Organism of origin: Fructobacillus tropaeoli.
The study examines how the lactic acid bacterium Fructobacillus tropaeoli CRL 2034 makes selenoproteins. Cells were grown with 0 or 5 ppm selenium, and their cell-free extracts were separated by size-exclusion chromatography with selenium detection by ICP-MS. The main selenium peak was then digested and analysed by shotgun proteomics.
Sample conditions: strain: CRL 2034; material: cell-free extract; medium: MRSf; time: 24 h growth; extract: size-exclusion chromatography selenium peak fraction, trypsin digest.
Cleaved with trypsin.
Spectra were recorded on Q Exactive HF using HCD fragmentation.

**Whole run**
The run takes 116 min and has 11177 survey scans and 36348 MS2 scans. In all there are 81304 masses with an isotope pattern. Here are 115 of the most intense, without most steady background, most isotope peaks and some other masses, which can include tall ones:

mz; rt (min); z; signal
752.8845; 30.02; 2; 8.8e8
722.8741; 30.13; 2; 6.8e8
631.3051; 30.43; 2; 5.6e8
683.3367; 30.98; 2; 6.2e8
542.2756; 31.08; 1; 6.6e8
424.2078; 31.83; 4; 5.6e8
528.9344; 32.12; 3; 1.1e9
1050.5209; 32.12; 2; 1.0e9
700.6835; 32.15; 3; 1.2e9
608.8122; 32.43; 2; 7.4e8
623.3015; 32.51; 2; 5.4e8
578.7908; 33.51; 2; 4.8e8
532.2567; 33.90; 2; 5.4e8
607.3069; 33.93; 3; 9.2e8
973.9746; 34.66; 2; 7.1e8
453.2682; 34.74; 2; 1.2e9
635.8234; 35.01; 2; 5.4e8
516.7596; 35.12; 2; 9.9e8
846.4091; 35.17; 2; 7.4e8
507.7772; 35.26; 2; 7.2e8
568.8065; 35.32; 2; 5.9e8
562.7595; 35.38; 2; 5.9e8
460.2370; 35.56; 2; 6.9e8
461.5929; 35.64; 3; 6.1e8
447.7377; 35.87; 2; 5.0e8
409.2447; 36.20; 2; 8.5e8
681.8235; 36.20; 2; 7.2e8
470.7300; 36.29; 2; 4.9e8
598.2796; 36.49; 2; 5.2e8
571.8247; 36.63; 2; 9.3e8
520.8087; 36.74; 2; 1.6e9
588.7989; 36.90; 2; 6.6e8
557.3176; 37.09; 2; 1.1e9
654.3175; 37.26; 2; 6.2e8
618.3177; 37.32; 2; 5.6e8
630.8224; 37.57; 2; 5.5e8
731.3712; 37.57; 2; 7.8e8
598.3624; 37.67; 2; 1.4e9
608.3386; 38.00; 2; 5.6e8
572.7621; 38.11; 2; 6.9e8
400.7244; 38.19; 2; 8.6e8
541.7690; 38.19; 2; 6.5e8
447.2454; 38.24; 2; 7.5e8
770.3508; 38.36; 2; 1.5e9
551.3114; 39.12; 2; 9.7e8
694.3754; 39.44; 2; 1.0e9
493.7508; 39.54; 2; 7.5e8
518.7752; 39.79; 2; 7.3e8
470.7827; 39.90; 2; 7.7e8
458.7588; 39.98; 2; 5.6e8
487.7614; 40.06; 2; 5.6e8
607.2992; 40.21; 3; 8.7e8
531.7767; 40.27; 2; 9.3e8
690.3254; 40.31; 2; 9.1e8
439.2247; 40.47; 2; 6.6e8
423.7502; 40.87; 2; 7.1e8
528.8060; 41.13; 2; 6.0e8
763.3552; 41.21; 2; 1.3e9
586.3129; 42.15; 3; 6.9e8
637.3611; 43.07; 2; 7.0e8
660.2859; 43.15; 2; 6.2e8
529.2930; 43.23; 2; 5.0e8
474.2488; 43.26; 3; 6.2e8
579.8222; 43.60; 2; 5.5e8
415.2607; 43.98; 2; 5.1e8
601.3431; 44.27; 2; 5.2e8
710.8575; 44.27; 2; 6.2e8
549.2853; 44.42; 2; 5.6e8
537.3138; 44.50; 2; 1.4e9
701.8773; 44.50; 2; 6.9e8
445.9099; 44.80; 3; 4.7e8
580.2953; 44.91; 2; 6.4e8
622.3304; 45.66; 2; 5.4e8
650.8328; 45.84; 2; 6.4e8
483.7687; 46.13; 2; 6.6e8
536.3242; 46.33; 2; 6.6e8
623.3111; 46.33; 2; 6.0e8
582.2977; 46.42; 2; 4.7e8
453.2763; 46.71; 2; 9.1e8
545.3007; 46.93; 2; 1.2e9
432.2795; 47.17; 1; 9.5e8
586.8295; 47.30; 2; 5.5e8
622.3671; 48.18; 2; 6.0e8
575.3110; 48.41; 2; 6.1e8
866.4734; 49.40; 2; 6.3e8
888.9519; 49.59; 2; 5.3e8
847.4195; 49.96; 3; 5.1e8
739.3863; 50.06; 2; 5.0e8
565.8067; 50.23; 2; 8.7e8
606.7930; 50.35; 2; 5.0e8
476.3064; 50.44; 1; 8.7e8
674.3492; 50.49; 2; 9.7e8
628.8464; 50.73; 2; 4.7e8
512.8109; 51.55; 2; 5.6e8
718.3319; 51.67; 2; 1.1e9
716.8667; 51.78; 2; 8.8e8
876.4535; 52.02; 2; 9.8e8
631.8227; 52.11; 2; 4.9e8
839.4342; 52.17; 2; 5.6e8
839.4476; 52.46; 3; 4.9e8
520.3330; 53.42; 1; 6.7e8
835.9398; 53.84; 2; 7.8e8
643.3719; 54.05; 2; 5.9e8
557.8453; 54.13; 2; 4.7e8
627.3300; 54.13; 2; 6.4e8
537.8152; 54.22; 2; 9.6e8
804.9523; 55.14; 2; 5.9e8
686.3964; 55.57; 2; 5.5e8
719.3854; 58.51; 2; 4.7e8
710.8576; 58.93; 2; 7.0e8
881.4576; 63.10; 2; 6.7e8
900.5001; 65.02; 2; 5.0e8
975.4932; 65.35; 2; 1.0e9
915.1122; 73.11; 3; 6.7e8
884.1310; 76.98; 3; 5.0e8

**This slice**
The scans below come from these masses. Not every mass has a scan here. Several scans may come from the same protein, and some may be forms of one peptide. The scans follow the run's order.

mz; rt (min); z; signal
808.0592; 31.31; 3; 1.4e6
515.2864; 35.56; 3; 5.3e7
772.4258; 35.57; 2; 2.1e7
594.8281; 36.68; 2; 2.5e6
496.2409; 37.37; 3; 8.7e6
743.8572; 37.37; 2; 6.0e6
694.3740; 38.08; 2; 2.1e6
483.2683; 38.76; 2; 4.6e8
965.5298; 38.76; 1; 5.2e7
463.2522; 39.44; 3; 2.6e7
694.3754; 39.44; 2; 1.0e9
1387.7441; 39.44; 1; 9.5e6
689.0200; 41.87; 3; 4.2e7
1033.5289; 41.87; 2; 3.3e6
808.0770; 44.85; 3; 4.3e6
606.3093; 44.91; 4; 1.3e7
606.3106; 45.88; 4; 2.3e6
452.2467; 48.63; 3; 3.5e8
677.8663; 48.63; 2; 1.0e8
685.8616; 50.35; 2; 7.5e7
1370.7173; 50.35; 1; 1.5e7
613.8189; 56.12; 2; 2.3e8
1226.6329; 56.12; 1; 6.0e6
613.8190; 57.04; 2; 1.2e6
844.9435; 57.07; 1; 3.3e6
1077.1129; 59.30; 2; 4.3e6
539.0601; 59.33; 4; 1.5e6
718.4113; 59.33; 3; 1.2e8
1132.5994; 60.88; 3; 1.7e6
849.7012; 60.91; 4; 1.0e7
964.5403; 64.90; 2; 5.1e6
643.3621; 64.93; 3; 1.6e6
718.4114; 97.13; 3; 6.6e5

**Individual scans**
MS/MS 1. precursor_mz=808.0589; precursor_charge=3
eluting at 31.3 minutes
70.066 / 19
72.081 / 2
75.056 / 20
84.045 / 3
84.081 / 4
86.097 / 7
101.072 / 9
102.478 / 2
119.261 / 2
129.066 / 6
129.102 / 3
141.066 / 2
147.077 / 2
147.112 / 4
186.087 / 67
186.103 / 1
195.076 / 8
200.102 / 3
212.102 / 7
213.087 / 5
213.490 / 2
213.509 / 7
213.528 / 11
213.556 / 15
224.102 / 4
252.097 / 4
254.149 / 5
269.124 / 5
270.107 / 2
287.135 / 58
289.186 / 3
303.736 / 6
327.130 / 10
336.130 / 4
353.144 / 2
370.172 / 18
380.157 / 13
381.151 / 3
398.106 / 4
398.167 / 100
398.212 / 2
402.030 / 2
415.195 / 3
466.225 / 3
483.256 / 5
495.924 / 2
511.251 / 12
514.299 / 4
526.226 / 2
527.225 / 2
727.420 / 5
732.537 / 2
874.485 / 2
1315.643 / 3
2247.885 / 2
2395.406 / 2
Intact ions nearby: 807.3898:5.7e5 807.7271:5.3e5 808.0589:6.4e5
Annotation:
- 147.11: y1
- 527.23: y9 2+
- 200.10: b2
- 129.10: y1-H2O
- 147.08: y2-NH3 2+
- 511.25: b5-NH3
- 101.07: a1
- 70.07: immonium P
- 84.05: immonium E-H2O
- 84.08: immonium K-NH3
- 86.10: immonium L/I
Call: QAITNPDTISSIKSHM[Oxidation]GEEGYK (prob. 50%)
Source protein: Chaperone protein DnaK (dnaK, A0ABN9YJH5), if the peptide is right

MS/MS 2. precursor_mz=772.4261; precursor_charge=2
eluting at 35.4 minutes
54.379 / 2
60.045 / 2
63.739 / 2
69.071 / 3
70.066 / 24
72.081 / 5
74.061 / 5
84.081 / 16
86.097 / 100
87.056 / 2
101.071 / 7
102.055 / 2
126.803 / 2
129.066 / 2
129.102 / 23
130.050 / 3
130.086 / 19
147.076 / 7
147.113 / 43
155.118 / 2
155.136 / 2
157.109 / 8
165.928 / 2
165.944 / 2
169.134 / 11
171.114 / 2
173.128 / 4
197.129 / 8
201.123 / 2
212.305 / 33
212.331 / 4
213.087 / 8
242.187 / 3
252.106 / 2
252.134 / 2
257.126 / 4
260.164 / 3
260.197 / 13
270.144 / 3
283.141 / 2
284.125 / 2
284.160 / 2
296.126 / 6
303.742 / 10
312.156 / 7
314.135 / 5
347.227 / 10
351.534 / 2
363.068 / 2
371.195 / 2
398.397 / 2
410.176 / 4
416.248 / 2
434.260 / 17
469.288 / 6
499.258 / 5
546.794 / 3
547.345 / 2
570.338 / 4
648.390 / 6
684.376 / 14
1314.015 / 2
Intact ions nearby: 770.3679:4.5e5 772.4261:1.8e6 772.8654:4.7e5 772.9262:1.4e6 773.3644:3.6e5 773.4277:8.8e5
Annotation:
- 147.11: y1
- 260.20: y2
- 347.23: y3
- 434.26: y4
- 547.35: y5
- 648.39: y6
- 469.29: b4
- 570.34: b5
- 684.38: b6
- 499.26: b9 2+
- 129.10: y1-H2O
- 130.09: y1-NH3
- 242.19: y2-H2O
- 416.25: y4-H2O
- 546.79: b10-H2O 2+
- 173.13: int IS-CO
- 201.12: int IS
- 213.09: int PD
- 296.13: int PDT-H2O
- 314.14: int PDT
- 60.05: immonium S
- 70.07: immonium P
- 74.06: immonium T
- 84.08: immonium K-NH3
- 86.10: immonium L/I
- 87.06: immonium N
- 101.07: immonium Q
Call: RQAITNPDTISSIK (prob. 99%)
Source protein: Chaperone protein DnaK (dnaK, A0ABN9YJH5)

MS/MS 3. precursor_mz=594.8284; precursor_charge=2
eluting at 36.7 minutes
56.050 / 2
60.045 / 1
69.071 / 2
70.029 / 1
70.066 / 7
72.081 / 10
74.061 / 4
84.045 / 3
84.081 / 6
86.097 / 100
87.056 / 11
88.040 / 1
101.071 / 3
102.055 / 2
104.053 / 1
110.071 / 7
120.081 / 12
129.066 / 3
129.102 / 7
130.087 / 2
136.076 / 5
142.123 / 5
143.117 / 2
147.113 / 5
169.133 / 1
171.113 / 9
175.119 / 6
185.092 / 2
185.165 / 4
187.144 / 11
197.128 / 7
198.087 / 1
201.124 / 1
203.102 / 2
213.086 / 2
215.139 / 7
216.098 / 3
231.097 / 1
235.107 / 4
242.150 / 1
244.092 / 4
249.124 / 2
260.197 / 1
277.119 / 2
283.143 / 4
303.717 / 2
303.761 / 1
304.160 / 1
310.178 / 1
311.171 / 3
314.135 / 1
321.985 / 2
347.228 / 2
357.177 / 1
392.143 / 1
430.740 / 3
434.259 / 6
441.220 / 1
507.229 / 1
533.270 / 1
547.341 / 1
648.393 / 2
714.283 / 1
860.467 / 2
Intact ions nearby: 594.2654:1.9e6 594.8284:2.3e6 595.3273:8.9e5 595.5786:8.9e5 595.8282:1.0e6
Against scan 2, this peptide measures about 355.20 Da lighter. The peaks in common include that scan's y1, y2, y3, y4, y5 and y6. Shifted by that mass: scan 2's b5 to 215.14 (b2 here).
Annotation:
- 147.11: y1
- 260.20: y2
- 347.23: y3
- 434.26: y4
- 547.34: y5
- 648.39: y6
- 860.47: y8
- 430.74: y8 2+
- 215.14: b2
- 129.10: y1-H2O
- 130.09: y1-NH3
- 197.13: b2-H2O
- 311.17: b3-H2O
- 187.14: a2
- 185.09: int PD-CO
- 198.09: int TN-H2O
- 201.12: int IS
- 213.09: int PD
- 216.10: int TN
- 314.14: int PDT
- 60.05: immonium S
- 70.07: immonium P
- 74.06: immonium T
- 84.08: immonium K-NH3
- 86.10: immonium L/I
- 87.06: immonium N
- 88.04: immonium D
Call: ITNPDTISSIK (prob. 99%)
Source protein: Chaperone protein DnaK (dnaK, A0ABN9YJH5)

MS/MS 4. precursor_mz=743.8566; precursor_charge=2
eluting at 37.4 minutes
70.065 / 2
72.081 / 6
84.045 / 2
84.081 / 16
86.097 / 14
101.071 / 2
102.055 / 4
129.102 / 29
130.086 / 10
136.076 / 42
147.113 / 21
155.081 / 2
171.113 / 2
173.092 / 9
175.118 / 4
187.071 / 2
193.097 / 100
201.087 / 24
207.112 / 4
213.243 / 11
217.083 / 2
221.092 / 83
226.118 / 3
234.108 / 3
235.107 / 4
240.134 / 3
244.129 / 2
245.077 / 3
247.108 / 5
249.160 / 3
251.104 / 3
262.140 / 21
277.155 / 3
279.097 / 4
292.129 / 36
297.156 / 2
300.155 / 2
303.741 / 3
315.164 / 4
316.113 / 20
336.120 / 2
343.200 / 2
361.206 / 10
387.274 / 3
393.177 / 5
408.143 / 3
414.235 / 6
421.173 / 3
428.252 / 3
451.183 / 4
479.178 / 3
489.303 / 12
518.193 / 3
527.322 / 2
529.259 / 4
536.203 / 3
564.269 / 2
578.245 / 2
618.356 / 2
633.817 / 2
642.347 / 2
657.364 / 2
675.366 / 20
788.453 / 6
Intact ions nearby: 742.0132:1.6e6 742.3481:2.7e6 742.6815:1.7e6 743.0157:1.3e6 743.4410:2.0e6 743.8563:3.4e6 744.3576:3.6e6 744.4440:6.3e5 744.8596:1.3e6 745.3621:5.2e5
Annotation:
- 147.11: y1
- 262.14: y2
- 361.21: y3
- 489.30: y4
- 675.37: y6
- 788.45: y7
- 633.82: y11 2+
- 221.09: b2
- 292.13: b3
- 421.17: b4
- 536.20: b5
- 129.10: y1-H2O
- 130.09: y1-NH3
- 244.13: y2-H2O
- 343.20: y3-H2O
- 657.36: y6-H2O
- 518.19: b5-H2O
- 193.10: a2
- 393.18: a4
- 171.11: int LG
- 173.09: int AE-CO
- 187.07: int GE
- 201.09: int AE
- 207.11: int YA-CO
- 217.08: int ED-CO
- 235.11: int YA
- 245.08: int ED
- 249.16: int YL-CO
- 251.10: int DY-CO
- 277.16: int YL
- 279.10: int DY
- 297.16: int GEK-H2O
- 300.16: int LGE
- 315.16: int GEK
- 316.11: int AED
- 408.14: int EDY
- 414.24: int GEKV
- 428.25: int LGEK
- 479.18: int YAED
- 72.08: immonium V
- 84.05: immonium E-H2O
- 84.08: immonium K-NH3
- 86.10: immonium L/I
- 102.06: immonium E
- 136.08: immonium Y
Call: GYAEDYLGEKVDK (prob. 99%)
Source protein: Chaperone protein DnaK (dnaK, A0ABN9YJH5)

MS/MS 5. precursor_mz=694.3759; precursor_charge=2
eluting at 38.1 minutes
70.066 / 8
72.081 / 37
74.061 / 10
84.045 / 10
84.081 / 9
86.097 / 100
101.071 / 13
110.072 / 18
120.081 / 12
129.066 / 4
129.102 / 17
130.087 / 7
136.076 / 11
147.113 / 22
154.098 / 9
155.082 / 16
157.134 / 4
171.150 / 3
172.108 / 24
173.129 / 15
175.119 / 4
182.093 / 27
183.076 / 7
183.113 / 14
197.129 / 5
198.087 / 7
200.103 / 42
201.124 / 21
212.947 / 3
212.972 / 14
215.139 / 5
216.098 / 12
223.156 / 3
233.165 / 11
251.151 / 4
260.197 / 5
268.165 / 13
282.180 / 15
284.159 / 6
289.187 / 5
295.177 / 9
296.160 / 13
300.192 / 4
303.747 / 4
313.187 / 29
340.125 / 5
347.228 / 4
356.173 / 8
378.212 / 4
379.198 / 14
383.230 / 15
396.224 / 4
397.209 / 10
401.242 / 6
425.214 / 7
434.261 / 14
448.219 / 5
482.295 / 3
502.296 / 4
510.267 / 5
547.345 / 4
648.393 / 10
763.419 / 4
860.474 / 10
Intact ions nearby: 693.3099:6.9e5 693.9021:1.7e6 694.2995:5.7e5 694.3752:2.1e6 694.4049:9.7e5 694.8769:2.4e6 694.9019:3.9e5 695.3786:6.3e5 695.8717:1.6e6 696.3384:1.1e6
Against scan 2, the neutral mass is about 156.10 Da lighter. The peaks in common include that scan's y1, y2, y3, y4, y5 and y6. Moved by the same mass: scan 2's b4 to 313.19 (b3 here).
Annotation:
- 147.11: y1
- 260.20: y2
- 347.23: y3
- 434.26: y4
- 547.35: y5
- 648.39: y6
- 763.42: y7
- 860.47: y8
- 200.10: b2
- 313.19: b3
- 129.10: y1-H2O
- 130.09: y1-NH3
- 182.09: b2-H2O
- 183.08: b2-NH3
- 295.18: b3-H2O
- 296.16: b3-NH3
- 396.22: b4-H2O
- 397.21: b4-NH3
- 510.27: b5-H2O
- 101.07: a1
- 172.11: a2
- 173.13: int IS-CO
- 183.11: int IS-H2O
- 197.13: int IT-H2O
- 198.09: int TN-H2O
- 201.12: int IS
- 215.14: int IT
- 216.10: int TN
- 401.24: int ISSI
- 70.07: immonium P
- 74.06: immonium T
- 84.05: immonium Q-NH3
- 84.08: immonium K-NH3
- 86.10: immonium L/I
Call: QAITNPDTISSIK (prob. 99%)
Source protein: Chaperone protein DnaK (dnaK, A0ABN9YJH5)

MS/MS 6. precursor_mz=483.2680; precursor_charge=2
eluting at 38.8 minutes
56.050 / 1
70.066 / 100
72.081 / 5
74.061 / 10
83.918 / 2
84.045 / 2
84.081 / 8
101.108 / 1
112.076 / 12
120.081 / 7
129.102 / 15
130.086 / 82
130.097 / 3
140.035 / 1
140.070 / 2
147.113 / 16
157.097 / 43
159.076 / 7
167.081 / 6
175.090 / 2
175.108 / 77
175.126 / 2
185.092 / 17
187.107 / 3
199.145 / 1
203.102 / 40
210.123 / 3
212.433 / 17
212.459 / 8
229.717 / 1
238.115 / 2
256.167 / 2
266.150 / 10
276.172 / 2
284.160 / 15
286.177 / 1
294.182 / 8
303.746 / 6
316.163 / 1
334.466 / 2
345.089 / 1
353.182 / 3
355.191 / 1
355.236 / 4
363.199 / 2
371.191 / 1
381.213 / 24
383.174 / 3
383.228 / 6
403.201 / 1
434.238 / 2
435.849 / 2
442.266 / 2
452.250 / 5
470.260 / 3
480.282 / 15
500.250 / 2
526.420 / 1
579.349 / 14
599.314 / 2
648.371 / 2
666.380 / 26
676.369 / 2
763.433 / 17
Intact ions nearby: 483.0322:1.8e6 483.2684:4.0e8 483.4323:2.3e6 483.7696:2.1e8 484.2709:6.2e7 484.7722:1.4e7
Annotation:
- 147.11: y1
- 294.18: y2
- 381.21: y3
- 480.28: y4
- 579.35: y5
- 666.38: y6
- 763.43: y7
- 203.10: b2
- 129.10: y1-H2O
- 130.09: y1-NH3
- 276.17: y2-H2O
- 363.20: y3-H2O
- 648.37: y6-H2O
- 185.09: b2-H2O
- 74.06: a1
- 175.11: a2
- 187.11: int SV
- 199.15: int VV
- 266.15: int PSV-H2O
- 284.16: int PSV
- 286.18: int SVV
- 383.23: int PSVV
- 470.26: int PSVVS
- 70.07: immonium P
- 72.08: immonium V
- 84.08: immonium K-NH3
- 101.11: immonium K
- 120.08: immonium F
Call: TTPSVVSFK (prob. 99%)
Source protein: Chaperone protein DnaK (dnaK, A0ABN9YJH5)

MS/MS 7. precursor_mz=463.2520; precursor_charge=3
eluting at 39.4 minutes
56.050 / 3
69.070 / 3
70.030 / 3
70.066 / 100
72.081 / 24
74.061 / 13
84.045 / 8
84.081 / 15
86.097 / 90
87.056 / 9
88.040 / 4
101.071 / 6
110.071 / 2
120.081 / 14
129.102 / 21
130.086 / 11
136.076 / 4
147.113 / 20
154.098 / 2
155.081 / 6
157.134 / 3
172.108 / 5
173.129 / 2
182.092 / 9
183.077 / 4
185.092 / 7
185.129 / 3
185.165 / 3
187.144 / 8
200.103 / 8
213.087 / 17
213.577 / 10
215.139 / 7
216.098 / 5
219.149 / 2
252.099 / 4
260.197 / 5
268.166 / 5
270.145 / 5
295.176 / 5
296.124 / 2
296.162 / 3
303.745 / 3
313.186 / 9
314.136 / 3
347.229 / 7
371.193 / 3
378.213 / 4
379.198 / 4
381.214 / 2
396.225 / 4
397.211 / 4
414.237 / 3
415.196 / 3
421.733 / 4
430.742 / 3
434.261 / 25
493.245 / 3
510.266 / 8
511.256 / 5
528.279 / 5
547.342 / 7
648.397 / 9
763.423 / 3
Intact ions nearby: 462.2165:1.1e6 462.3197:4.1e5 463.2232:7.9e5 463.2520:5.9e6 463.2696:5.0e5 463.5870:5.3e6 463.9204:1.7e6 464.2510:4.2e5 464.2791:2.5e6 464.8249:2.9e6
The same neutral mass as scan 5, at another charge. Shared peaks include scan 5's b3, y1, y2, y3, y4, y5, y6 and y7.
Annotation:
- 147.11: y1
- 74.06: y1 2+
- 260.20: y2
- 347.23: y3
- 434.26: y4
- 547.34: y5
- 648.40: y6
- 763.42: y7
- 430.74: y8 2+
- 200.10: b2
- 313.19: b3
- 414.24: b4
- 528.28: b5
- 129.10: y1-H2O
- 130.09: y1-NH3
- 421.73: y8-H2O 2+
- 182.09: b2-H2O
- 183.08: b2-NH3
- 295.18: b3-H2O
- 296.16: b3-NH3
- 396.23: b4-H2O
- 397.21: b4-NH3
- 510.27: b5-H2O
- 511.26: b5-NH3
- 101.07: a1
- 172.11: a2
- 157.13: int AI-CO
- 185.09: int PD-CO
- 185.13: int AI
- 187.14: int IT-CO
- 213.09: int PD
- 215.14: int IT
- 216.10: int TN
- 296.12: int PDT-H2O
- 314.14: int PDT
- 70.07: immonium P
- 84.05: immonium Q-NH3
- 84.08: immonium K-NH3
- 86.10: immonium L/I
- 87.06: immonium N
- 88.04: immonium D
Call: QAITNPDTISSIK (prob. 99%)
Source protein: Chaperone protein DnaK (dnaK, A0ABN9YJH5)

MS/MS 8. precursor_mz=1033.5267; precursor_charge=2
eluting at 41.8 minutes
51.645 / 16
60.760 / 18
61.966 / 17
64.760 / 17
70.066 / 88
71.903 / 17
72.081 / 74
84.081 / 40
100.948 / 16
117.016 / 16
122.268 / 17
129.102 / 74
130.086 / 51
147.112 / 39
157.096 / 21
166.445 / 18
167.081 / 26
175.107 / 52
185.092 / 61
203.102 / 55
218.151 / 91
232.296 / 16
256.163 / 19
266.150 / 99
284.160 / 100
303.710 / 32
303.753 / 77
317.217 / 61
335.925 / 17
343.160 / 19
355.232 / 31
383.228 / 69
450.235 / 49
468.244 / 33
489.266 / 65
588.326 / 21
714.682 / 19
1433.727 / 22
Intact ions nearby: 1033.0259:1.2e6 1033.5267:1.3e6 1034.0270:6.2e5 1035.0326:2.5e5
Annotation:
- 147.11: y1
- 218.15: y2
- 317.22: y3
- 489.27: y5
- 203.10: b2
- 129.10: y1-H2O
- 130.09: y1-NH3
- 185.09: b2-H2O
- 468.24: b5-H2O
- 175.11: a2
- 157.10: int VG
- 266.15: int PSV-H2O
- 284.16: int PSV
- 343.16: int GDVA
- 383.23: int PSVV
- 70.07: immonium P
- 72.08: immonium V
- 84.08: immonium K-NH3
Call: TTPSVVSFKN[Deamidated]GETQVGDVAK at M+1 (prob. 80%) / TTPSVVSFKNGETQ[Deamidated]VGDVAK at M+1 (prob. 5%)
Source protein: Chaperone protein DnaK (dnaK, A0ABN9YJH5)

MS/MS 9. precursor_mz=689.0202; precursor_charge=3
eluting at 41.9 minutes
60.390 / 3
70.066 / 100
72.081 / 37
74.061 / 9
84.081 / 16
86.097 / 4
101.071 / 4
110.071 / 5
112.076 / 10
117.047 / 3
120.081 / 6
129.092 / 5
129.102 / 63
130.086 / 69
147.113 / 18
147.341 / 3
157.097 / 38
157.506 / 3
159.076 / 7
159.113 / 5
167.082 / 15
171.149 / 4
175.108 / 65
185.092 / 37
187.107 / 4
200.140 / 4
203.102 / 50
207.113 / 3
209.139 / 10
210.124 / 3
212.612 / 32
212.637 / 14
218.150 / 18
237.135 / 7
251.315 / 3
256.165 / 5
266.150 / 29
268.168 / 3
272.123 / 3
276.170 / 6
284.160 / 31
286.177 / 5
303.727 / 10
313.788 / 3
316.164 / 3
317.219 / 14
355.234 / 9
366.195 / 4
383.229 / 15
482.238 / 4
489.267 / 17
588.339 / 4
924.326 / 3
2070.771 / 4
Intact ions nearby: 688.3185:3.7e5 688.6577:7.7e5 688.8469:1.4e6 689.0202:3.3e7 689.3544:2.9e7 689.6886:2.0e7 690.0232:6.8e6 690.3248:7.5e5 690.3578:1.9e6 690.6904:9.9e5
Annotation:
- 147.11: y1
- 74.06: y1 2+
- 218.15: y2
- 317.22: y3
- 159.11: y3 2+
- 489.27: y5
- 588.34: y6
- 203.10: b2
- 129.10: y1-H2O
- 130.09: y1-NH3
- 200.14: y2-H2O
- 185.09: b2-H2O
- 175.11: a2
- 157.10: int VG
- 187.11: int SV
- 266.15: int PSV-H2O
- 268.17: int SVV-H2O
- 272.12: int VGD
- 276.17: int FK
- 284.16: int PSV
- 286.18: int SVV
- 383.23: int PSVV
- 70.07: immonium P
- 72.08: immonium V
- 84.08: immonium K-NH3
- 101.07: immonium Q
- 120.08: immonium F
Call: TTPSVVSFKN[Deamidated]GETQVGDVAK (prob. 60%)
Source protein: Chaperone protein DnaK (dnaK, A0ABN9YJH5), if the peptide is right

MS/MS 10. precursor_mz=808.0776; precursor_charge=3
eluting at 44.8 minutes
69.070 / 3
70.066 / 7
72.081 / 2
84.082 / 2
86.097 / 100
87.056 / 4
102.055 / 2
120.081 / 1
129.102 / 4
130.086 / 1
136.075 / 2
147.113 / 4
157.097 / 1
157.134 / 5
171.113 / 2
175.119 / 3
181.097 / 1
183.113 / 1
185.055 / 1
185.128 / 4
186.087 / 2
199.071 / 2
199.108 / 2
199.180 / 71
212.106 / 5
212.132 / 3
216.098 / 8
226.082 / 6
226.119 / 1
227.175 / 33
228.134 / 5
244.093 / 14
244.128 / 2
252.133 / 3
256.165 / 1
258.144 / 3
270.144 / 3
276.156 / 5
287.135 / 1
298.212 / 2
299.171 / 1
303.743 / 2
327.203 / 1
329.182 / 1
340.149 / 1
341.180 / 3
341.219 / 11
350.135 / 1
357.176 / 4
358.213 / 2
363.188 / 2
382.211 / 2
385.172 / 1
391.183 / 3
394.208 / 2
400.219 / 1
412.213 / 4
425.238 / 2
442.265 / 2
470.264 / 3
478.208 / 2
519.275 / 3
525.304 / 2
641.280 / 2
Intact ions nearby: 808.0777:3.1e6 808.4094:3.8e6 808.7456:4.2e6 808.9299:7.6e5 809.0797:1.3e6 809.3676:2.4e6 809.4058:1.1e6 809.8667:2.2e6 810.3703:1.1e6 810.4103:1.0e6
Annotation:
- 147.11: y1
- 276.16: y2
- 391.18: y3
- 519.28: y4
- 227.18: b2
- 341.22: b3
- 470.26: b4
- 129.10: y1-H2O
- 130.09: y1-NH3
- 258.14: y2-H2O
- 199.18: a2
- 442.27: a4
- 157.13: int LA-CO
- 171.11: int PT-CO
- 181.10: int PT-H2O
- 185.13: int LA
- 199.11: int PT
- 216.10: int NE-CO
- 226.08: int NE-H2O
- 228.13: int IN
- 244.09: int NE
- 244.13: int DK
- 252.13: int PTA-H2O
- 270.14: int PTA
- 341.18: int PTAA
- 357.18: int INE
- 70.07: immonium P
- 84.08: immonium K-NH3
- 86.10: immonium L/I
- 87.06: immonium N
- 102.06: immonium E
- 136.08: immonium Y
Call: IINEPTAASLAYGMDKLDKDEK (prob. 90%)
Source protein: Chaperone protein DnaK (dnaK, A0ABN9YJH5)

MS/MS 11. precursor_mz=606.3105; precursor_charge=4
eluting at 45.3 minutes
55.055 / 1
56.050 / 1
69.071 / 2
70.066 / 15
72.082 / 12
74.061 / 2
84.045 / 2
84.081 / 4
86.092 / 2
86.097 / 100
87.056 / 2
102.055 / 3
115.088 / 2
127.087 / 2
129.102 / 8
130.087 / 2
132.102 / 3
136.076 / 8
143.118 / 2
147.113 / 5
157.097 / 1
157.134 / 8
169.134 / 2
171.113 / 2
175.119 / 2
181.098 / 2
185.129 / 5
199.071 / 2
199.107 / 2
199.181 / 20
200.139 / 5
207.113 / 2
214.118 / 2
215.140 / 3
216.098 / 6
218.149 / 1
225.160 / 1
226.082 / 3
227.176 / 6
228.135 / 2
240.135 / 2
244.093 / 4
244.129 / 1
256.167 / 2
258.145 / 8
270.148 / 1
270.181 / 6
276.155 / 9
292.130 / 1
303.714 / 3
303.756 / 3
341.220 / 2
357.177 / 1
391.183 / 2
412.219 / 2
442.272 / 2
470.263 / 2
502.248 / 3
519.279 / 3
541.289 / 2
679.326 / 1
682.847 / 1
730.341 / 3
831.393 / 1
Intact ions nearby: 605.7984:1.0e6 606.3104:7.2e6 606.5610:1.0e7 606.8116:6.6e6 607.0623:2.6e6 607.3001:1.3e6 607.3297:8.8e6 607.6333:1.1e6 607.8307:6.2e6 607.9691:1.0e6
The same neutral mass as scan 10, in a different charge state and at about the same time. Recurring here: scan 10's b2, b3, b4, y1, y2, y3 and y4.
Annotation:
- 147.11: y1
- 74.06: y1 2+
- 276.16: y2
- 391.18: y3
- 519.28: y4
- 227.18: b2
- 341.22: b3
- 470.26: b4
- 129.10: y1-H2O
- 130.09: y1-NH3
- 258.15: y2-H2O
- 502.25: y4-NH3
- 199.18: a2
- 157.13: int LA-CO
- 171.11: int PT-CO
- 181.10: int PT-H2O
- 185.13: int LA
- 199.11: int PT
- 200.14: int IN-CO
- 216.10: int NE-CO
- 226.08: int NE-H2O
- 228.14: int IN
- 244.09: int NE
- 244.13: int DK
- 270.15: int PTA
- 292.13: int AYG
- 357.18: int INE
- 70.07: immonium P
- 84.05: immonium E-H2O
- 84.08: immonium K-NH3
- 86.10: immonium L/I
- 87.06: immonium N
- 102.06: immonium E
- 136.08: immonium Y
Call: IINEPTAASLAYGMDKLDKDEK (prob. 90%)
Source protein: Chaperone protein DnaK (dnaK, A0ABN9YJH5)

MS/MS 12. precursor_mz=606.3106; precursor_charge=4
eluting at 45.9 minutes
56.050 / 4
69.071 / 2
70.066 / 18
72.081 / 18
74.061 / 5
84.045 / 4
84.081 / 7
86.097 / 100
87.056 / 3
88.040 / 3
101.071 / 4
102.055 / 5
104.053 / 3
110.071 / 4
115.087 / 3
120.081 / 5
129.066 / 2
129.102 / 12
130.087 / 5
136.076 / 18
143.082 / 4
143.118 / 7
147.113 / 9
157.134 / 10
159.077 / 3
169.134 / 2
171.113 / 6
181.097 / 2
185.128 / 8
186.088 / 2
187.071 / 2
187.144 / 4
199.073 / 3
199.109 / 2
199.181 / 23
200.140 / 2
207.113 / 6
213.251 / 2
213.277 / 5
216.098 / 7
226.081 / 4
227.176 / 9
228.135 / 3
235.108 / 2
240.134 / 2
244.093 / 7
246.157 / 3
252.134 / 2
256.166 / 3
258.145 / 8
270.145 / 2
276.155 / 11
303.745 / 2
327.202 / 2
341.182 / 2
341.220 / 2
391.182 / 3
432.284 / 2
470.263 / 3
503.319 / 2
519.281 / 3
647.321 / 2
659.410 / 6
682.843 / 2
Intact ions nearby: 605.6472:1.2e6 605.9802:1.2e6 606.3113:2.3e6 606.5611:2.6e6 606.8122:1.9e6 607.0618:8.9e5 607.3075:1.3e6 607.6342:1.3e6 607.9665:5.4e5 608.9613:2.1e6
Same precursor as scan 11. Shared peaks include scan 11's b2, b3, b4, y1, y1 2+, y2, y3 and y4.
Annotation:
- 147.11: y1
- 74.06: y1 2+
- 276.16: y2
- 391.18: y3
- 519.28: y4
- 227.18: b2
- 341.22: b3
- 470.26: b4
- 129.10: y1-H2O
- 130.09: y1-NH3
- 258.15: y2-H2O
- 199.18: a2
- 115.09: int AA-CO
- 143.08: int AA
- 157.13: int LA-CO
- 159.08: int AS
- 171.11: int PT-CO
- 181.10: int PT-H2O
- 185.13: int LA
- 199.11: int PT
- 200.14: int IN-CO
- 207.11: int AY-CO
- 216.10: int NE-CO
- 226.08: int NE-H2O
- 228.14: int IN
- 235.11: int AY
- 244.09: int NE
- 252.13: int PTA-H2O
- 270.15: int PTA
- 341.18: int PTAA
- 70.07: immonium P
- 84.05: immonium E-H2O
- 84.08: immonium K-NH3
- 86.10: immonium L/I
- 87.06: immonium N
- 88.04: immonium D
- 102.06: immonium E
- 104.05: immonium M
- 136.08: immonium Y
Call: IINEPTAASLAYGMDKLDKDEK (prob. 90%)
Source protein: Chaperone protein DnaK (dnaK, A0ABN9YJH5)

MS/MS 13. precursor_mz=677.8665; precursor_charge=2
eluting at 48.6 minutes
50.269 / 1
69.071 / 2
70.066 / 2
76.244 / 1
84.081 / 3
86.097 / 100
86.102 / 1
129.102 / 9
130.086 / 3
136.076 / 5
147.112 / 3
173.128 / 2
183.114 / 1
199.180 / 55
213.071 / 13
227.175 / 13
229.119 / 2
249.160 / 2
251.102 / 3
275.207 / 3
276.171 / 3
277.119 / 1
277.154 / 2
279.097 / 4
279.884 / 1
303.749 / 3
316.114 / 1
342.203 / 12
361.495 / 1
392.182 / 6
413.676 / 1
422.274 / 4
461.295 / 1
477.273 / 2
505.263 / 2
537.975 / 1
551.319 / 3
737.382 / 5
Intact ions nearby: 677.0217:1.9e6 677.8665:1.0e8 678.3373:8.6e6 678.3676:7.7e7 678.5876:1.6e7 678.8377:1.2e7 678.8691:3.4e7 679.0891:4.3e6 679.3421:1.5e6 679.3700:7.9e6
Annotation:
- 147.11: y1
- 275.21: y2
- 422.27: y3
- 551.32: y4
- 737.38: y6
- 227.18: b2
- 342.20: b3
- 505.26: b4
- 129.10: y1-H2O
- 130.09: y1-NH3
- 199.18: a2
- 477.27: a4
- 229.12: int ID
- 249.16: int YL-CO
- 251.10: int DY-CO
- 276.17: int FK
- 277.12: int EF
- 277.15: int YL
- 279.10: int DY
- 316.11: int ADE
- 392.18: int IDY
- 84.08: immonium K-NH3
- 86.10: immonium L/I
- 136.08: immonium Y
Call: IIDYLADEFKK (prob. 99%)
Source protein: Chaperone protein DnaK (dnaK, A0ABN9YJH5)

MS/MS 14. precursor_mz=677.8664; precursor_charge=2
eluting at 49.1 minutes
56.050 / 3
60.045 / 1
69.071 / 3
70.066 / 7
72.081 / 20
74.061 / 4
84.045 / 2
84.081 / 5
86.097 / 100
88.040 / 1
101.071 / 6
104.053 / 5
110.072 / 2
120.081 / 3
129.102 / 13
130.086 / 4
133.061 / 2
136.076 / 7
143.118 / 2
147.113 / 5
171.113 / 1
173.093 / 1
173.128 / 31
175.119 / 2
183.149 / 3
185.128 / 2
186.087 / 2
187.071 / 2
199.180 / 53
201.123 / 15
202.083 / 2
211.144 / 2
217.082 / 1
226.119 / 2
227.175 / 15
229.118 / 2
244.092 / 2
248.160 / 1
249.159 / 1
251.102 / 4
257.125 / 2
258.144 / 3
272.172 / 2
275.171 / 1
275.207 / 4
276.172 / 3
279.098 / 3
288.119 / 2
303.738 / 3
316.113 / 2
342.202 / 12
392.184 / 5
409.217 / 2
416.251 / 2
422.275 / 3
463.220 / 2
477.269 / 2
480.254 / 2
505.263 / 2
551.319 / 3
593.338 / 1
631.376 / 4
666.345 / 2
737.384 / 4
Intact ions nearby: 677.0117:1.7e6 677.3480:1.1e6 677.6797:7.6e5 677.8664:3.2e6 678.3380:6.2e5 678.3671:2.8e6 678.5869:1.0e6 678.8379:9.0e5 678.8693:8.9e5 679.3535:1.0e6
Same precursor as scan 13. Recurring here: scan 13's b2, b3, b4, y1, y2, y3, y4 and y6.
Annotation:
- 147.11: y1
- 275.21: y2
- 422.28: y3
- 551.32: y4
- 666.35: y5
- 737.38: y6
- 227.18: b2
- 342.20: b3
- 505.26: b4
- 129.10: y1-H2O
- 130.09: y1-NH3
- 199.18: a2
- 477.27: a4
- 185.13: int LA
- 187.07: int AD
- 201.12: int ID-CO
- 229.12: int ID
- 251.10: int DY-CO
- 276.17: int FK
- 279.10: int DY
- 316.11: int ADE
- 392.18: int IDY
- 463.22: int DYLA
- 84.05: immonium E-H2O
- 84.08: immonium K-NH3
- 86.10: immonium L/I
- 88.04: immonium D
- 120.08: immonium F
- 136.08: immonium Y
Call: IIDYLADEFKK (prob. 99%)
Source protein: Chaperone protein DnaK (dnaK, A0ABN9YJH5)

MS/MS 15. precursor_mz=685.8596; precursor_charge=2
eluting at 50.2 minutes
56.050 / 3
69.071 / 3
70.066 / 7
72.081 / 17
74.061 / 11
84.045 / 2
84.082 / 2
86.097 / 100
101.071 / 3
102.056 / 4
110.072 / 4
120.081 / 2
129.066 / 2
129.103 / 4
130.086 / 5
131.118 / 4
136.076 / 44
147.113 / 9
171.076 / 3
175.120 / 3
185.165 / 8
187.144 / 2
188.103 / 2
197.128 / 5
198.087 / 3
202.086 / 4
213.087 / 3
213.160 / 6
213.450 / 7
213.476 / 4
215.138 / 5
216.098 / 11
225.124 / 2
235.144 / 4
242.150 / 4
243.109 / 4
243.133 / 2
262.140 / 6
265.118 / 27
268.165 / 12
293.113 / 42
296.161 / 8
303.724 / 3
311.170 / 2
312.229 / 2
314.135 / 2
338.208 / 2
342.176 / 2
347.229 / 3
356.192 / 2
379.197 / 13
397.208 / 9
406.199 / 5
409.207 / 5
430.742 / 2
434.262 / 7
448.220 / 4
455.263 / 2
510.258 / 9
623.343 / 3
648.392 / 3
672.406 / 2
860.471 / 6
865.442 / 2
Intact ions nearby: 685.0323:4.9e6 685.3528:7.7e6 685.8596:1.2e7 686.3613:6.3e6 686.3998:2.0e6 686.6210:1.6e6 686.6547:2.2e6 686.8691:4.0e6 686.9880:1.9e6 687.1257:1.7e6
Compared with scan 7, the neutral mass is about 17.03 Da lighter. Recurring here: scan 7's y1, y3, y4, y6 and y8 2+. Shifted by that mass: that scan's b3 to 296.16, b4 to 397.21.
Annotation:
- 147.11: y1
- 347.23: y3
- 434.26: y4
- 648.39: y6
- 860.47: y8
- 430.74: y8 2+
- 296.16: b3
- 397.21: b4
- 129.10: y1-H2O
- 130.09: y1-NH3
- 379.20: b4-H2O
- 84.05: a1
- 268.17: a3
- 314.14: int PDT
- 70.07: immonium P
- 74.06: immonium T
- 84.08: immonium K-NH3
- 86.10: immonium L/I
- 101.07: immonium Q
Call: [Gln->pyro-Glu]-QAITNPDTISSIK (prob. 99%)
Source protein: Chaperone protein DnaK (dnaK, A0ABN9YJH5)

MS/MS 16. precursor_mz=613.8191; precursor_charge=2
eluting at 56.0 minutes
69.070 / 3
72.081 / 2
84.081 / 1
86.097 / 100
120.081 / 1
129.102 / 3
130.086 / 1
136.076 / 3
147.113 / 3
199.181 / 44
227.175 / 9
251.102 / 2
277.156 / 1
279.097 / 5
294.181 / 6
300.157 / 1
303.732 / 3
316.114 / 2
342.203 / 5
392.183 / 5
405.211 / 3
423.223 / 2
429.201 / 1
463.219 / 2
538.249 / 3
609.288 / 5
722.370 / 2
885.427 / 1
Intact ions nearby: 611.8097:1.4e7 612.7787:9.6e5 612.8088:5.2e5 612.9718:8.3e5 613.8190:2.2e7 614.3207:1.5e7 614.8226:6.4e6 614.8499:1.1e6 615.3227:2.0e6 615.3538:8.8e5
Compared with scan 14, the neutral mass is about 128.09 Da lighter. Shared peaks include that scan's b2, b3 and y1. Moved by the same mass: that scan's y3 to 294.18 (y2 here), y4 to 423.22 (y3 here), y5 to 538.25 (y4 here), y6 to 609.29 (y5 here).
Annotation:
- 147.11: y1
- 294.18: y2
- 423.22: y3
- 538.25: y4
- 609.29: y5
- 722.37: y6
- 885.43: y7
- 227.18: b2
- 342.20: b3
- 129.10: y1-H2O
- 130.09: y1-NH3
- 277.16: y2-NH3
- 405.21: y3-H2O
- 199.18: a2
- 251.10: int DY-CO
- 279.10: int DY
- 300.16: int LAD
- 316.11: int ADE
- 392.18: int IDY
- 429.20: int LADE
- 463.22: int DYLA
- 84.08: immonium K-NH3
- 86.10: immonium L/I
- 120.08: immonium F
- 136.08: immonium Y
Call: IIDYLADEFK (prob. 99%)
Source protein: Chaperone protein DnaK (dnaK, A0ABN9YJH5)

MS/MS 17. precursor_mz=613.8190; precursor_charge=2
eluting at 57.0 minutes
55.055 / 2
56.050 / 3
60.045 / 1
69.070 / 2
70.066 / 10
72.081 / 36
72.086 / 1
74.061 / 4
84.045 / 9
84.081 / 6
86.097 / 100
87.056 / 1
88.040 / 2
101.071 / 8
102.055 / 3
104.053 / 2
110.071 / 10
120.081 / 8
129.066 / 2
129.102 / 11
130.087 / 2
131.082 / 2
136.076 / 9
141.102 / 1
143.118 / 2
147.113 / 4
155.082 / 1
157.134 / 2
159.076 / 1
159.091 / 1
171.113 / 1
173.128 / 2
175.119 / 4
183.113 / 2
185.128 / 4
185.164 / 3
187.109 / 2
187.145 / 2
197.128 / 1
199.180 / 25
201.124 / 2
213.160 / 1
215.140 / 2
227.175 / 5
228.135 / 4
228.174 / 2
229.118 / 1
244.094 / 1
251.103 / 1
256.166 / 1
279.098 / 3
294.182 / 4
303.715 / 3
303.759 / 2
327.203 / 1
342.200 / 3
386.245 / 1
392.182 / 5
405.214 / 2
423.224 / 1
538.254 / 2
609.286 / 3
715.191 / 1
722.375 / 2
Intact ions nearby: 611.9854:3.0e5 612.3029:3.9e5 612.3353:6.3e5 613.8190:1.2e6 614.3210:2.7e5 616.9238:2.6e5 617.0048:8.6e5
The same precursor as scan 16. Recurring here: scan 16's b2, b3, y1, y2, y3, y4, y5 and y6.
Annotation:
- 147.11: y1
- 294.18: y2
- 423.22: y3
- 538.25: y4
- 609.29: y5
- 722.38: y6
- 227.18: b2
- 342.20: b3
- 129.10: y1-H2O
- 130.09: y1-NH3
- 405.21: y3-H2O
- 199.18: a2
- 157.13: int LA-CO
- 185.13: int LA
- 201.12: int ID-CO
- 229.12: int ID
- 251.10: int DY-CO
- 279.10: int DY
- 392.18: int IDY
- 84.05: immonium E-H2O
- 84.08: immonium K-NH3
- 86.10: immonium L/I
- 88.04: immonium D
- 102.06: immonium E
- 120.08: immonium F
- 136.08: immonium Y
Call: IIDYLADEFK (prob. 99%)
Source protein: Chaperone protein DnaK (dnaK, A0ABN9YJH5)

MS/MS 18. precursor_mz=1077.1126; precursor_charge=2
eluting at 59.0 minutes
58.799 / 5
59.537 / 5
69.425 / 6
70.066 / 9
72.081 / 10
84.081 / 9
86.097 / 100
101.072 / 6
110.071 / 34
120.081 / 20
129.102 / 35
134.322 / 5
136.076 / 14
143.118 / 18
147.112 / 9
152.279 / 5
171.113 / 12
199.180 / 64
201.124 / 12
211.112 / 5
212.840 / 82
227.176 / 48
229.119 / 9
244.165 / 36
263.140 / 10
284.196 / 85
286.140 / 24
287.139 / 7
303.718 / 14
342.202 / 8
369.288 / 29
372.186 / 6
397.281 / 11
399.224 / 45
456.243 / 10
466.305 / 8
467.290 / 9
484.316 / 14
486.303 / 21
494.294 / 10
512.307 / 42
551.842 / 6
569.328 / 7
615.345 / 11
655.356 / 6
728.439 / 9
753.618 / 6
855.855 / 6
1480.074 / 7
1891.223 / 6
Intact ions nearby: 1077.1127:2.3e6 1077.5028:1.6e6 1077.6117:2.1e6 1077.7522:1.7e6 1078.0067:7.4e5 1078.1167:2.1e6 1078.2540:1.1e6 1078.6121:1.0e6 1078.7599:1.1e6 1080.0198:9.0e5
Annotation:
- 147.11: y1
- 244.17: y2
- 486.30: y5
- 615.35: y6
- 227.18: b2
- 284.20: b3
- 397.28: b4
- 512.31: b5
- 129.10: y1-H2O
- 569.33: y12-H2O 2+
- 494.29: b5-H2O
- 199.18: a2
- 369.29: a4
- 484.32: a5
- 143.12: int IG-CO
- 171.11: int IG
- 201.12: int ID-CO
- 229.12: int ID
- 286.14: int GID
- 342.20: int IDL
- 372.19: int NSAV
- 399.22: int IGID
- 70.07: immonium P
- 72.08: immonium V
- 84.08: immonium K-NH3
- 86.10: immonium L/I
Call: IIGIDLGTTNSAVAVLEGGKPK (prob. 90%)
Source protein: Chaperone protein DnaK (dnaK, A0ABN9YJH5)

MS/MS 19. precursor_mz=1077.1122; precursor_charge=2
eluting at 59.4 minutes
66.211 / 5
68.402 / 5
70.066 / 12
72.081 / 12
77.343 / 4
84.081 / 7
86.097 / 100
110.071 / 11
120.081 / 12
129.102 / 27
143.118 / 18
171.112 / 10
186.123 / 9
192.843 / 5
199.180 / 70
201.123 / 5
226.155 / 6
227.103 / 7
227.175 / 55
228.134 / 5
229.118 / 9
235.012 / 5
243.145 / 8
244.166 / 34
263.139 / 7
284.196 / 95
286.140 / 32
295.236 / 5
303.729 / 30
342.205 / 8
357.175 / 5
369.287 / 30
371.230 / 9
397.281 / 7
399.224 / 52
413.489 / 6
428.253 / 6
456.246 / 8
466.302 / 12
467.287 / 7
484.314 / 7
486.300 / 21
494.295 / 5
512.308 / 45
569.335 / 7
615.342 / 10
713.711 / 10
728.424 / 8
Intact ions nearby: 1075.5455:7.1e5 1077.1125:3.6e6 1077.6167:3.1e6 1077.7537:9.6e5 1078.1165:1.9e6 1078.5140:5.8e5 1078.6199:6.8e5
The same precursor as scan 18 and at about the same time. The peaks in common include that scan's b2, b3, b4, b5, y2, y5 and y6.
Annotation:
- 244.17: y2
- 486.30: y5
- 615.34: y6
- 728.42: y7
- 227.18: b2
- 284.20: b3
- 397.28: b4
- 512.31: b5
- 129.10: y1-H2O
- 226.16: y2-H2O
- 569.34: y12-H2O 2+
- 494.30: b5-H2O
- 199.18: a2
- 369.29: a4
- 484.31: a5
- 143.12: int IG-CO
- 171.11: int IG
- 186.12: int GK
- 201.12: int ID-CO
- 229.12: int ID
- 243.15: int GGK
- 286.14: int GID
- 342.21: int IDL
- 357.18: int LEGG
- 399.22: int IGID
- 70.07: immonium P
- 72.08: immonium V
- 84.08: immonium K-NH3
- 86.10: immonium L/I
Call: IIGIDLGTTNSAVAVLEGGKPK (prob. 90%)
Source protein: Chaperone protein DnaK (dnaK, A0ABN9YJH5)

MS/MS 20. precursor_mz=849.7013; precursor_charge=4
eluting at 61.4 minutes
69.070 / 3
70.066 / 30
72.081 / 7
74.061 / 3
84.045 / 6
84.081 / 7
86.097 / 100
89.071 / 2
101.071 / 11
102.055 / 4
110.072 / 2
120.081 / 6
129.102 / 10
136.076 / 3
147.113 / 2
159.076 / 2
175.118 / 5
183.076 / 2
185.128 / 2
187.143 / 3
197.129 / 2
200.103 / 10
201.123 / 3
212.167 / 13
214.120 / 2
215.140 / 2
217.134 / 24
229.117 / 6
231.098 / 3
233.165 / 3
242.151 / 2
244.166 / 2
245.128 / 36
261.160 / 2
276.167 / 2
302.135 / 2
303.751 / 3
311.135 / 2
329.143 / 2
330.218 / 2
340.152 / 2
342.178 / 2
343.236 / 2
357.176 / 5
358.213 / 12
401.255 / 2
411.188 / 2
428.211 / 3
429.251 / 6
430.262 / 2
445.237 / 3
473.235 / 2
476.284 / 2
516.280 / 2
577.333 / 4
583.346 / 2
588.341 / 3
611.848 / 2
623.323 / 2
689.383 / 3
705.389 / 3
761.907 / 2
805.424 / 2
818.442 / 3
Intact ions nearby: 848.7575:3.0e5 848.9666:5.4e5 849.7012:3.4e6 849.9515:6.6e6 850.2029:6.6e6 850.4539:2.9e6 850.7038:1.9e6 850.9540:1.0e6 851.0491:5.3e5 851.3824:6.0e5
Annotation:
- 175.12: y1
- 276.17: y2
- 476.28: y4
- 577.33: y5
- 705.39: y6
- 583.35: y10 2+
- 611.85: y11 2+
- 761.91: y14 2+
- 805.42: y15 2+
- 343.24: b3
- 430.26: b4
- 588.34: b6
- 689.38: b7
- 445.24: b9 2+
- 623.32: b12 2+
- 159.08: int SA
- 185.13: int IA
- 187.14: int TL-CO
- 197.13: int TL-H2O
- 200.10: int AQ
- 201.12: int LS
- 215.14: int TL
- 217.13: int PF-CO
- 229.12: int ID
- 231.10: int TE
- 233.17: int FI-CO
- 242.15: int QI
- 245.13: int PF
- 261.16: int FI
- 302.14: int ATE
- 357.18: int QID
- 358.21: int LPF
- 429.25: int PFIA
- 70.07: immonium P
- 74.06: immonium T
- 84.05: immonium E-H2O
- 84.08: immonium K-NH3
- 86.10: immonium L/I
- 101.07: immonium Q
- 102.06: immonium E
- 110.07: immonium H
- 120.08: immonium F
Call: KTLSSATEAQIDLPFIASGDQGPLHLQTSLTR (prob. 90%)
Source protein: Chaperone protein DnaK (dnaK, A0ABN9YJH5)

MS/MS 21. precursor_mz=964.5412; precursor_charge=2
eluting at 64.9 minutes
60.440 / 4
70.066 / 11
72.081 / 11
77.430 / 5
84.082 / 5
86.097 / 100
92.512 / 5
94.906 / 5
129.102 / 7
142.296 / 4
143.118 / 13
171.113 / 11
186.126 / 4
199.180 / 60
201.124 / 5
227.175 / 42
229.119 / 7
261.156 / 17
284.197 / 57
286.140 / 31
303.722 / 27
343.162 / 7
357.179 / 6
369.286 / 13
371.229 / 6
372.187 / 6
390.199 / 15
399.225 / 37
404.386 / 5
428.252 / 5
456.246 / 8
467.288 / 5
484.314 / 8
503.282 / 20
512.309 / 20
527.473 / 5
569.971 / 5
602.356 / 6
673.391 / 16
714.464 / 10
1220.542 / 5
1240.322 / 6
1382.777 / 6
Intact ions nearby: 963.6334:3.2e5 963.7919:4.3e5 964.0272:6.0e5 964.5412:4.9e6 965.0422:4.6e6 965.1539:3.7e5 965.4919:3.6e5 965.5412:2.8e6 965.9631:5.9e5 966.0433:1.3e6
Relative to scan 19, the neutral mass is about 225.14 Da lighter. Recurring here: that scan's b2, b3 and b5. Moved by the same mass: scan 19's y5 to 261.16 (y3 here), y6 to 390.20 (y4 here), y7 to 503.28 (y5 here).
Annotation:
- 261.16: y3
- 390.20: y4
- 503.28: y5
- 602.36: y6
- 673.39: y7
- 227.18: b2
- 284.20: b3
- 512.31: b5
- 129.10: y1-H2O
- 372.19: y4-H2O
- 199.18: a2
- 484.31: a5
- 143.12: int IG-CO
- 171.11: int IG
- 201.12: int ID-CO
- 229.12: int ID
- 286.14: int GID
- 357.18: int LEGG
- 399.23: int IGID
- 72.08: immonium V
- 84.08: immonium K-NH3
- 86.10: immonium L/I
Call: IIGIDLGTTNSAVAVLEGGK (prob. 90%)
Source protein: Chaperone protein DnaK (dnaK, A0ABN9YJH5)

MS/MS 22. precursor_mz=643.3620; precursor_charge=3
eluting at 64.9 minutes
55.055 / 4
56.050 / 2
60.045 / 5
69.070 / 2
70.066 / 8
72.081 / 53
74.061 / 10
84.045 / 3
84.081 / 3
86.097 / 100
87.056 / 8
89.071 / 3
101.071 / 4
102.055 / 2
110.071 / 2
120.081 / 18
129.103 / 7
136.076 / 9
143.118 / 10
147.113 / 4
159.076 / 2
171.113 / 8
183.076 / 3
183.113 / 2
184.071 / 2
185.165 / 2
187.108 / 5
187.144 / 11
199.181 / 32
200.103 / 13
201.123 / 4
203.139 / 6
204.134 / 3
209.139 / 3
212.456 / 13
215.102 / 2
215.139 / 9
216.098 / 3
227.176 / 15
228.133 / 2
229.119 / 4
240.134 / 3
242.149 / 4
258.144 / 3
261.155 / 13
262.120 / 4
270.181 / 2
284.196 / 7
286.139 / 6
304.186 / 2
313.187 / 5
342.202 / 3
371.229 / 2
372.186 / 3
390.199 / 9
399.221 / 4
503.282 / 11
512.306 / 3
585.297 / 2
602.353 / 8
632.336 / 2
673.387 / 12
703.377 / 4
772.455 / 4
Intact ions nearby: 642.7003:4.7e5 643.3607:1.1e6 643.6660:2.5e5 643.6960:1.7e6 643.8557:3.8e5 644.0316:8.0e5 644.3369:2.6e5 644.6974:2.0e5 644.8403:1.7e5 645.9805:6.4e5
Same neutral mass as scan 21, in a different charge state and at about the same time. Recurring here: that scan's b2, b3, b5, y3, y4, y5, y6 and y7.
Annotation:
- 147.11: y1
- 74.06: y1 2+
- 204.13: y2
- 261.16: y3
- 390.20: y4
- 503.28: y5
- 602.35: y6
- 673.39: y7
- 772.46: y8
- 227.18: b2
- 284.20: b3
- 512.31: b5
- 129.10: y1-H2O
- 187.11: y2-NH3
- 372.19: y4-H2O
- 199.18: a2
- 143.12: int IG-CO
- 159.08: int GT
- 171.11: int IG
- 201.12: int ID-CO
- 216.10: int TN
- 229.12: int ID
- 240.13: int SAV-H2O
- 242.15: int AVA
- 258.14: int SAV
- 270.18: int VAV
- 286.14: int GID
- 342.20: int IDL
- 399.22: int IGID
- 60.05: immonium S
- 72.08: immonium V
- 84.05: immonium E-H2O
- 84.08: immonium K-NH3
- 86.10: immonium L/I
- 87.06: immonium N
- 102.06: immonium E
Call: IIGIDLGTTNSAVAVLEGGK (prob. 99%)
Source protein: Chaperone protein DnaK (dnaK, A0ABN9YJH5)

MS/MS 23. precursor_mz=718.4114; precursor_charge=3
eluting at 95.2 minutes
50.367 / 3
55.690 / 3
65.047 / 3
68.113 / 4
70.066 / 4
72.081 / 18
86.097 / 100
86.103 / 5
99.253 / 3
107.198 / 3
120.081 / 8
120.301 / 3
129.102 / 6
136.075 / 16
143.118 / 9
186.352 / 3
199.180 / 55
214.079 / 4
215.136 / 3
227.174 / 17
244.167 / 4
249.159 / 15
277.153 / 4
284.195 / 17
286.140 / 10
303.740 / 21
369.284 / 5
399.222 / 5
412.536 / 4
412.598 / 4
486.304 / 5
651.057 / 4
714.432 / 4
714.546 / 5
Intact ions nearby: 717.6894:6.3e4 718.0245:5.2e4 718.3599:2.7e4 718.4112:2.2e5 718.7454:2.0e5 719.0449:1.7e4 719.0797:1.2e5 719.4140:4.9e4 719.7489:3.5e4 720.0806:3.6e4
The same neutral mass as scan 18, at another charge, but 36 min later. The peaks in common include scan 18's b2, b3, y2 and y5.
Annotation:
- 244.17: y2
- 486.30: y5
- 227.17: b2
- 284.20: b3
- 129.10: y1-H2O
- 199.18: a2
- 286.14: int GID
- 399.22: int IGID
- 70.07: immonium P
- 72.08: immonium V
- 86.10: immonium L/I
Call: IIGIDLGTTNSAVAVLEGGKPK (prob. 60%)
Source protein: Chaperone protein DnaK (dnaK, A0ABN9YJH5), if the peptide is right

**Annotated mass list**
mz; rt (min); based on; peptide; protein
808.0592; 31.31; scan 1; QAITNPDTISSIKSHM[Oxidation]GEEGYK (uncertain); dnaK, if the peptide is right
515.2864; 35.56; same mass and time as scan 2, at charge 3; RQAITNPDTISSIK; dnaK
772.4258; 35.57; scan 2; RQAITNPDTISSIK; dnaK
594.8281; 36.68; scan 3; ITNPDTISSIK; dnaK
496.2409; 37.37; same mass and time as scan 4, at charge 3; GYAEDYLGEKVDK; dnaK
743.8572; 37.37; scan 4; GYAEDYLGEKVDK; dnaK
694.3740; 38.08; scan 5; QAITNPDTISSIK; dnaK
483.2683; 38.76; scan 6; TTPSVVSFK; dnaK
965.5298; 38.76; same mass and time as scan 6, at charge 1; TTPSVVSFK; dnaK
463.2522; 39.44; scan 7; QAITNPDTISSIK; dnaK
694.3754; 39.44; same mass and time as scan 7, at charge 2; QAITNPDTISSIK; dnaK
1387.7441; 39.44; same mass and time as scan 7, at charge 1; QAITNPDTISSIK; dnaK
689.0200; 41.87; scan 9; TTPSVVSFKN[Deamidated]GETQVGDVAK (uncertain); dnaK, if the peptide is right
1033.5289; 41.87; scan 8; TTPSVVSFKN[Deamidated]GETQVGDVAK at M+1 (uncertain); dnaK
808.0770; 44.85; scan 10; IINEPTAASLAYGMDKLDKDEK; dnaK
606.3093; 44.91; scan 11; IINEPTAASLAYGMDKLDKDEK; dnaK
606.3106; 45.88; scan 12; IINEPTAASLAYGMDKLDKDEK; dnaK
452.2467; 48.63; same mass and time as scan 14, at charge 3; IIDYLADEFKK; dnaK
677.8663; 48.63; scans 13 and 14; IIDYLADEFKK; dnaK
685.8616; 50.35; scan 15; [Gln->pyro-Glu]-QAITNPDTISSIK; dnaK
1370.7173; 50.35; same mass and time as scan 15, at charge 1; [Gln->pyro-Glu]-QAITNPDTISSIK; dnaK
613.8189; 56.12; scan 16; IIDYLADEFK; dnaK
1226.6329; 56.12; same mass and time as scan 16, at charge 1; IIDYLADEFK; dnaK
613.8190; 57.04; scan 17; IIDYLADEFK; dnaK
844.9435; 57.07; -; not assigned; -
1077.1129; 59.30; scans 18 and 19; IIGIDLGTTNSAVAVLEGGKPK; dnaK
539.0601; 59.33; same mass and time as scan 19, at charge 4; IIGIDLGTTNSAVAVLEGGKPK; dnaK
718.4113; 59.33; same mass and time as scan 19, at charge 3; IIGIDLGTTNSAVAVLEGGKPK; dnaK
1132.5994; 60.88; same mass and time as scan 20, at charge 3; KTLSSATEAQIDLPFIASGDQGPLHLQTSLTR; dnaK
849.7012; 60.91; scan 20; KTLSSATEAQIDLPFIASGDQGPLHLQTSLTR; dnaK
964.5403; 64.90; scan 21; IIGIDLGTTNSAVAVLEGGK; dnaK
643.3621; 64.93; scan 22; IIGIDLGTTNSAVAVLEGGK; dnaK
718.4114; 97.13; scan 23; IIGIDLGTTNSAVAVLEGGKPK (uncertain); dnaK, if the peptide is right

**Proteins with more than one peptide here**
- Scans 2, 3, 4, 5, 6, 7, 8, 10, 11, 12, 13, 14, 15, 16, 17, 18, 19, 20, 21 and 22: 12 peptides of Chaperone protein DnaK (dnaK, A0ABN9YJH5). These scans cover residues 4-25, 35-68, 100-112, 143-164, 207-217 and 242-273 of its 615 residues. Scans 1, 9 and 23 may belong here too.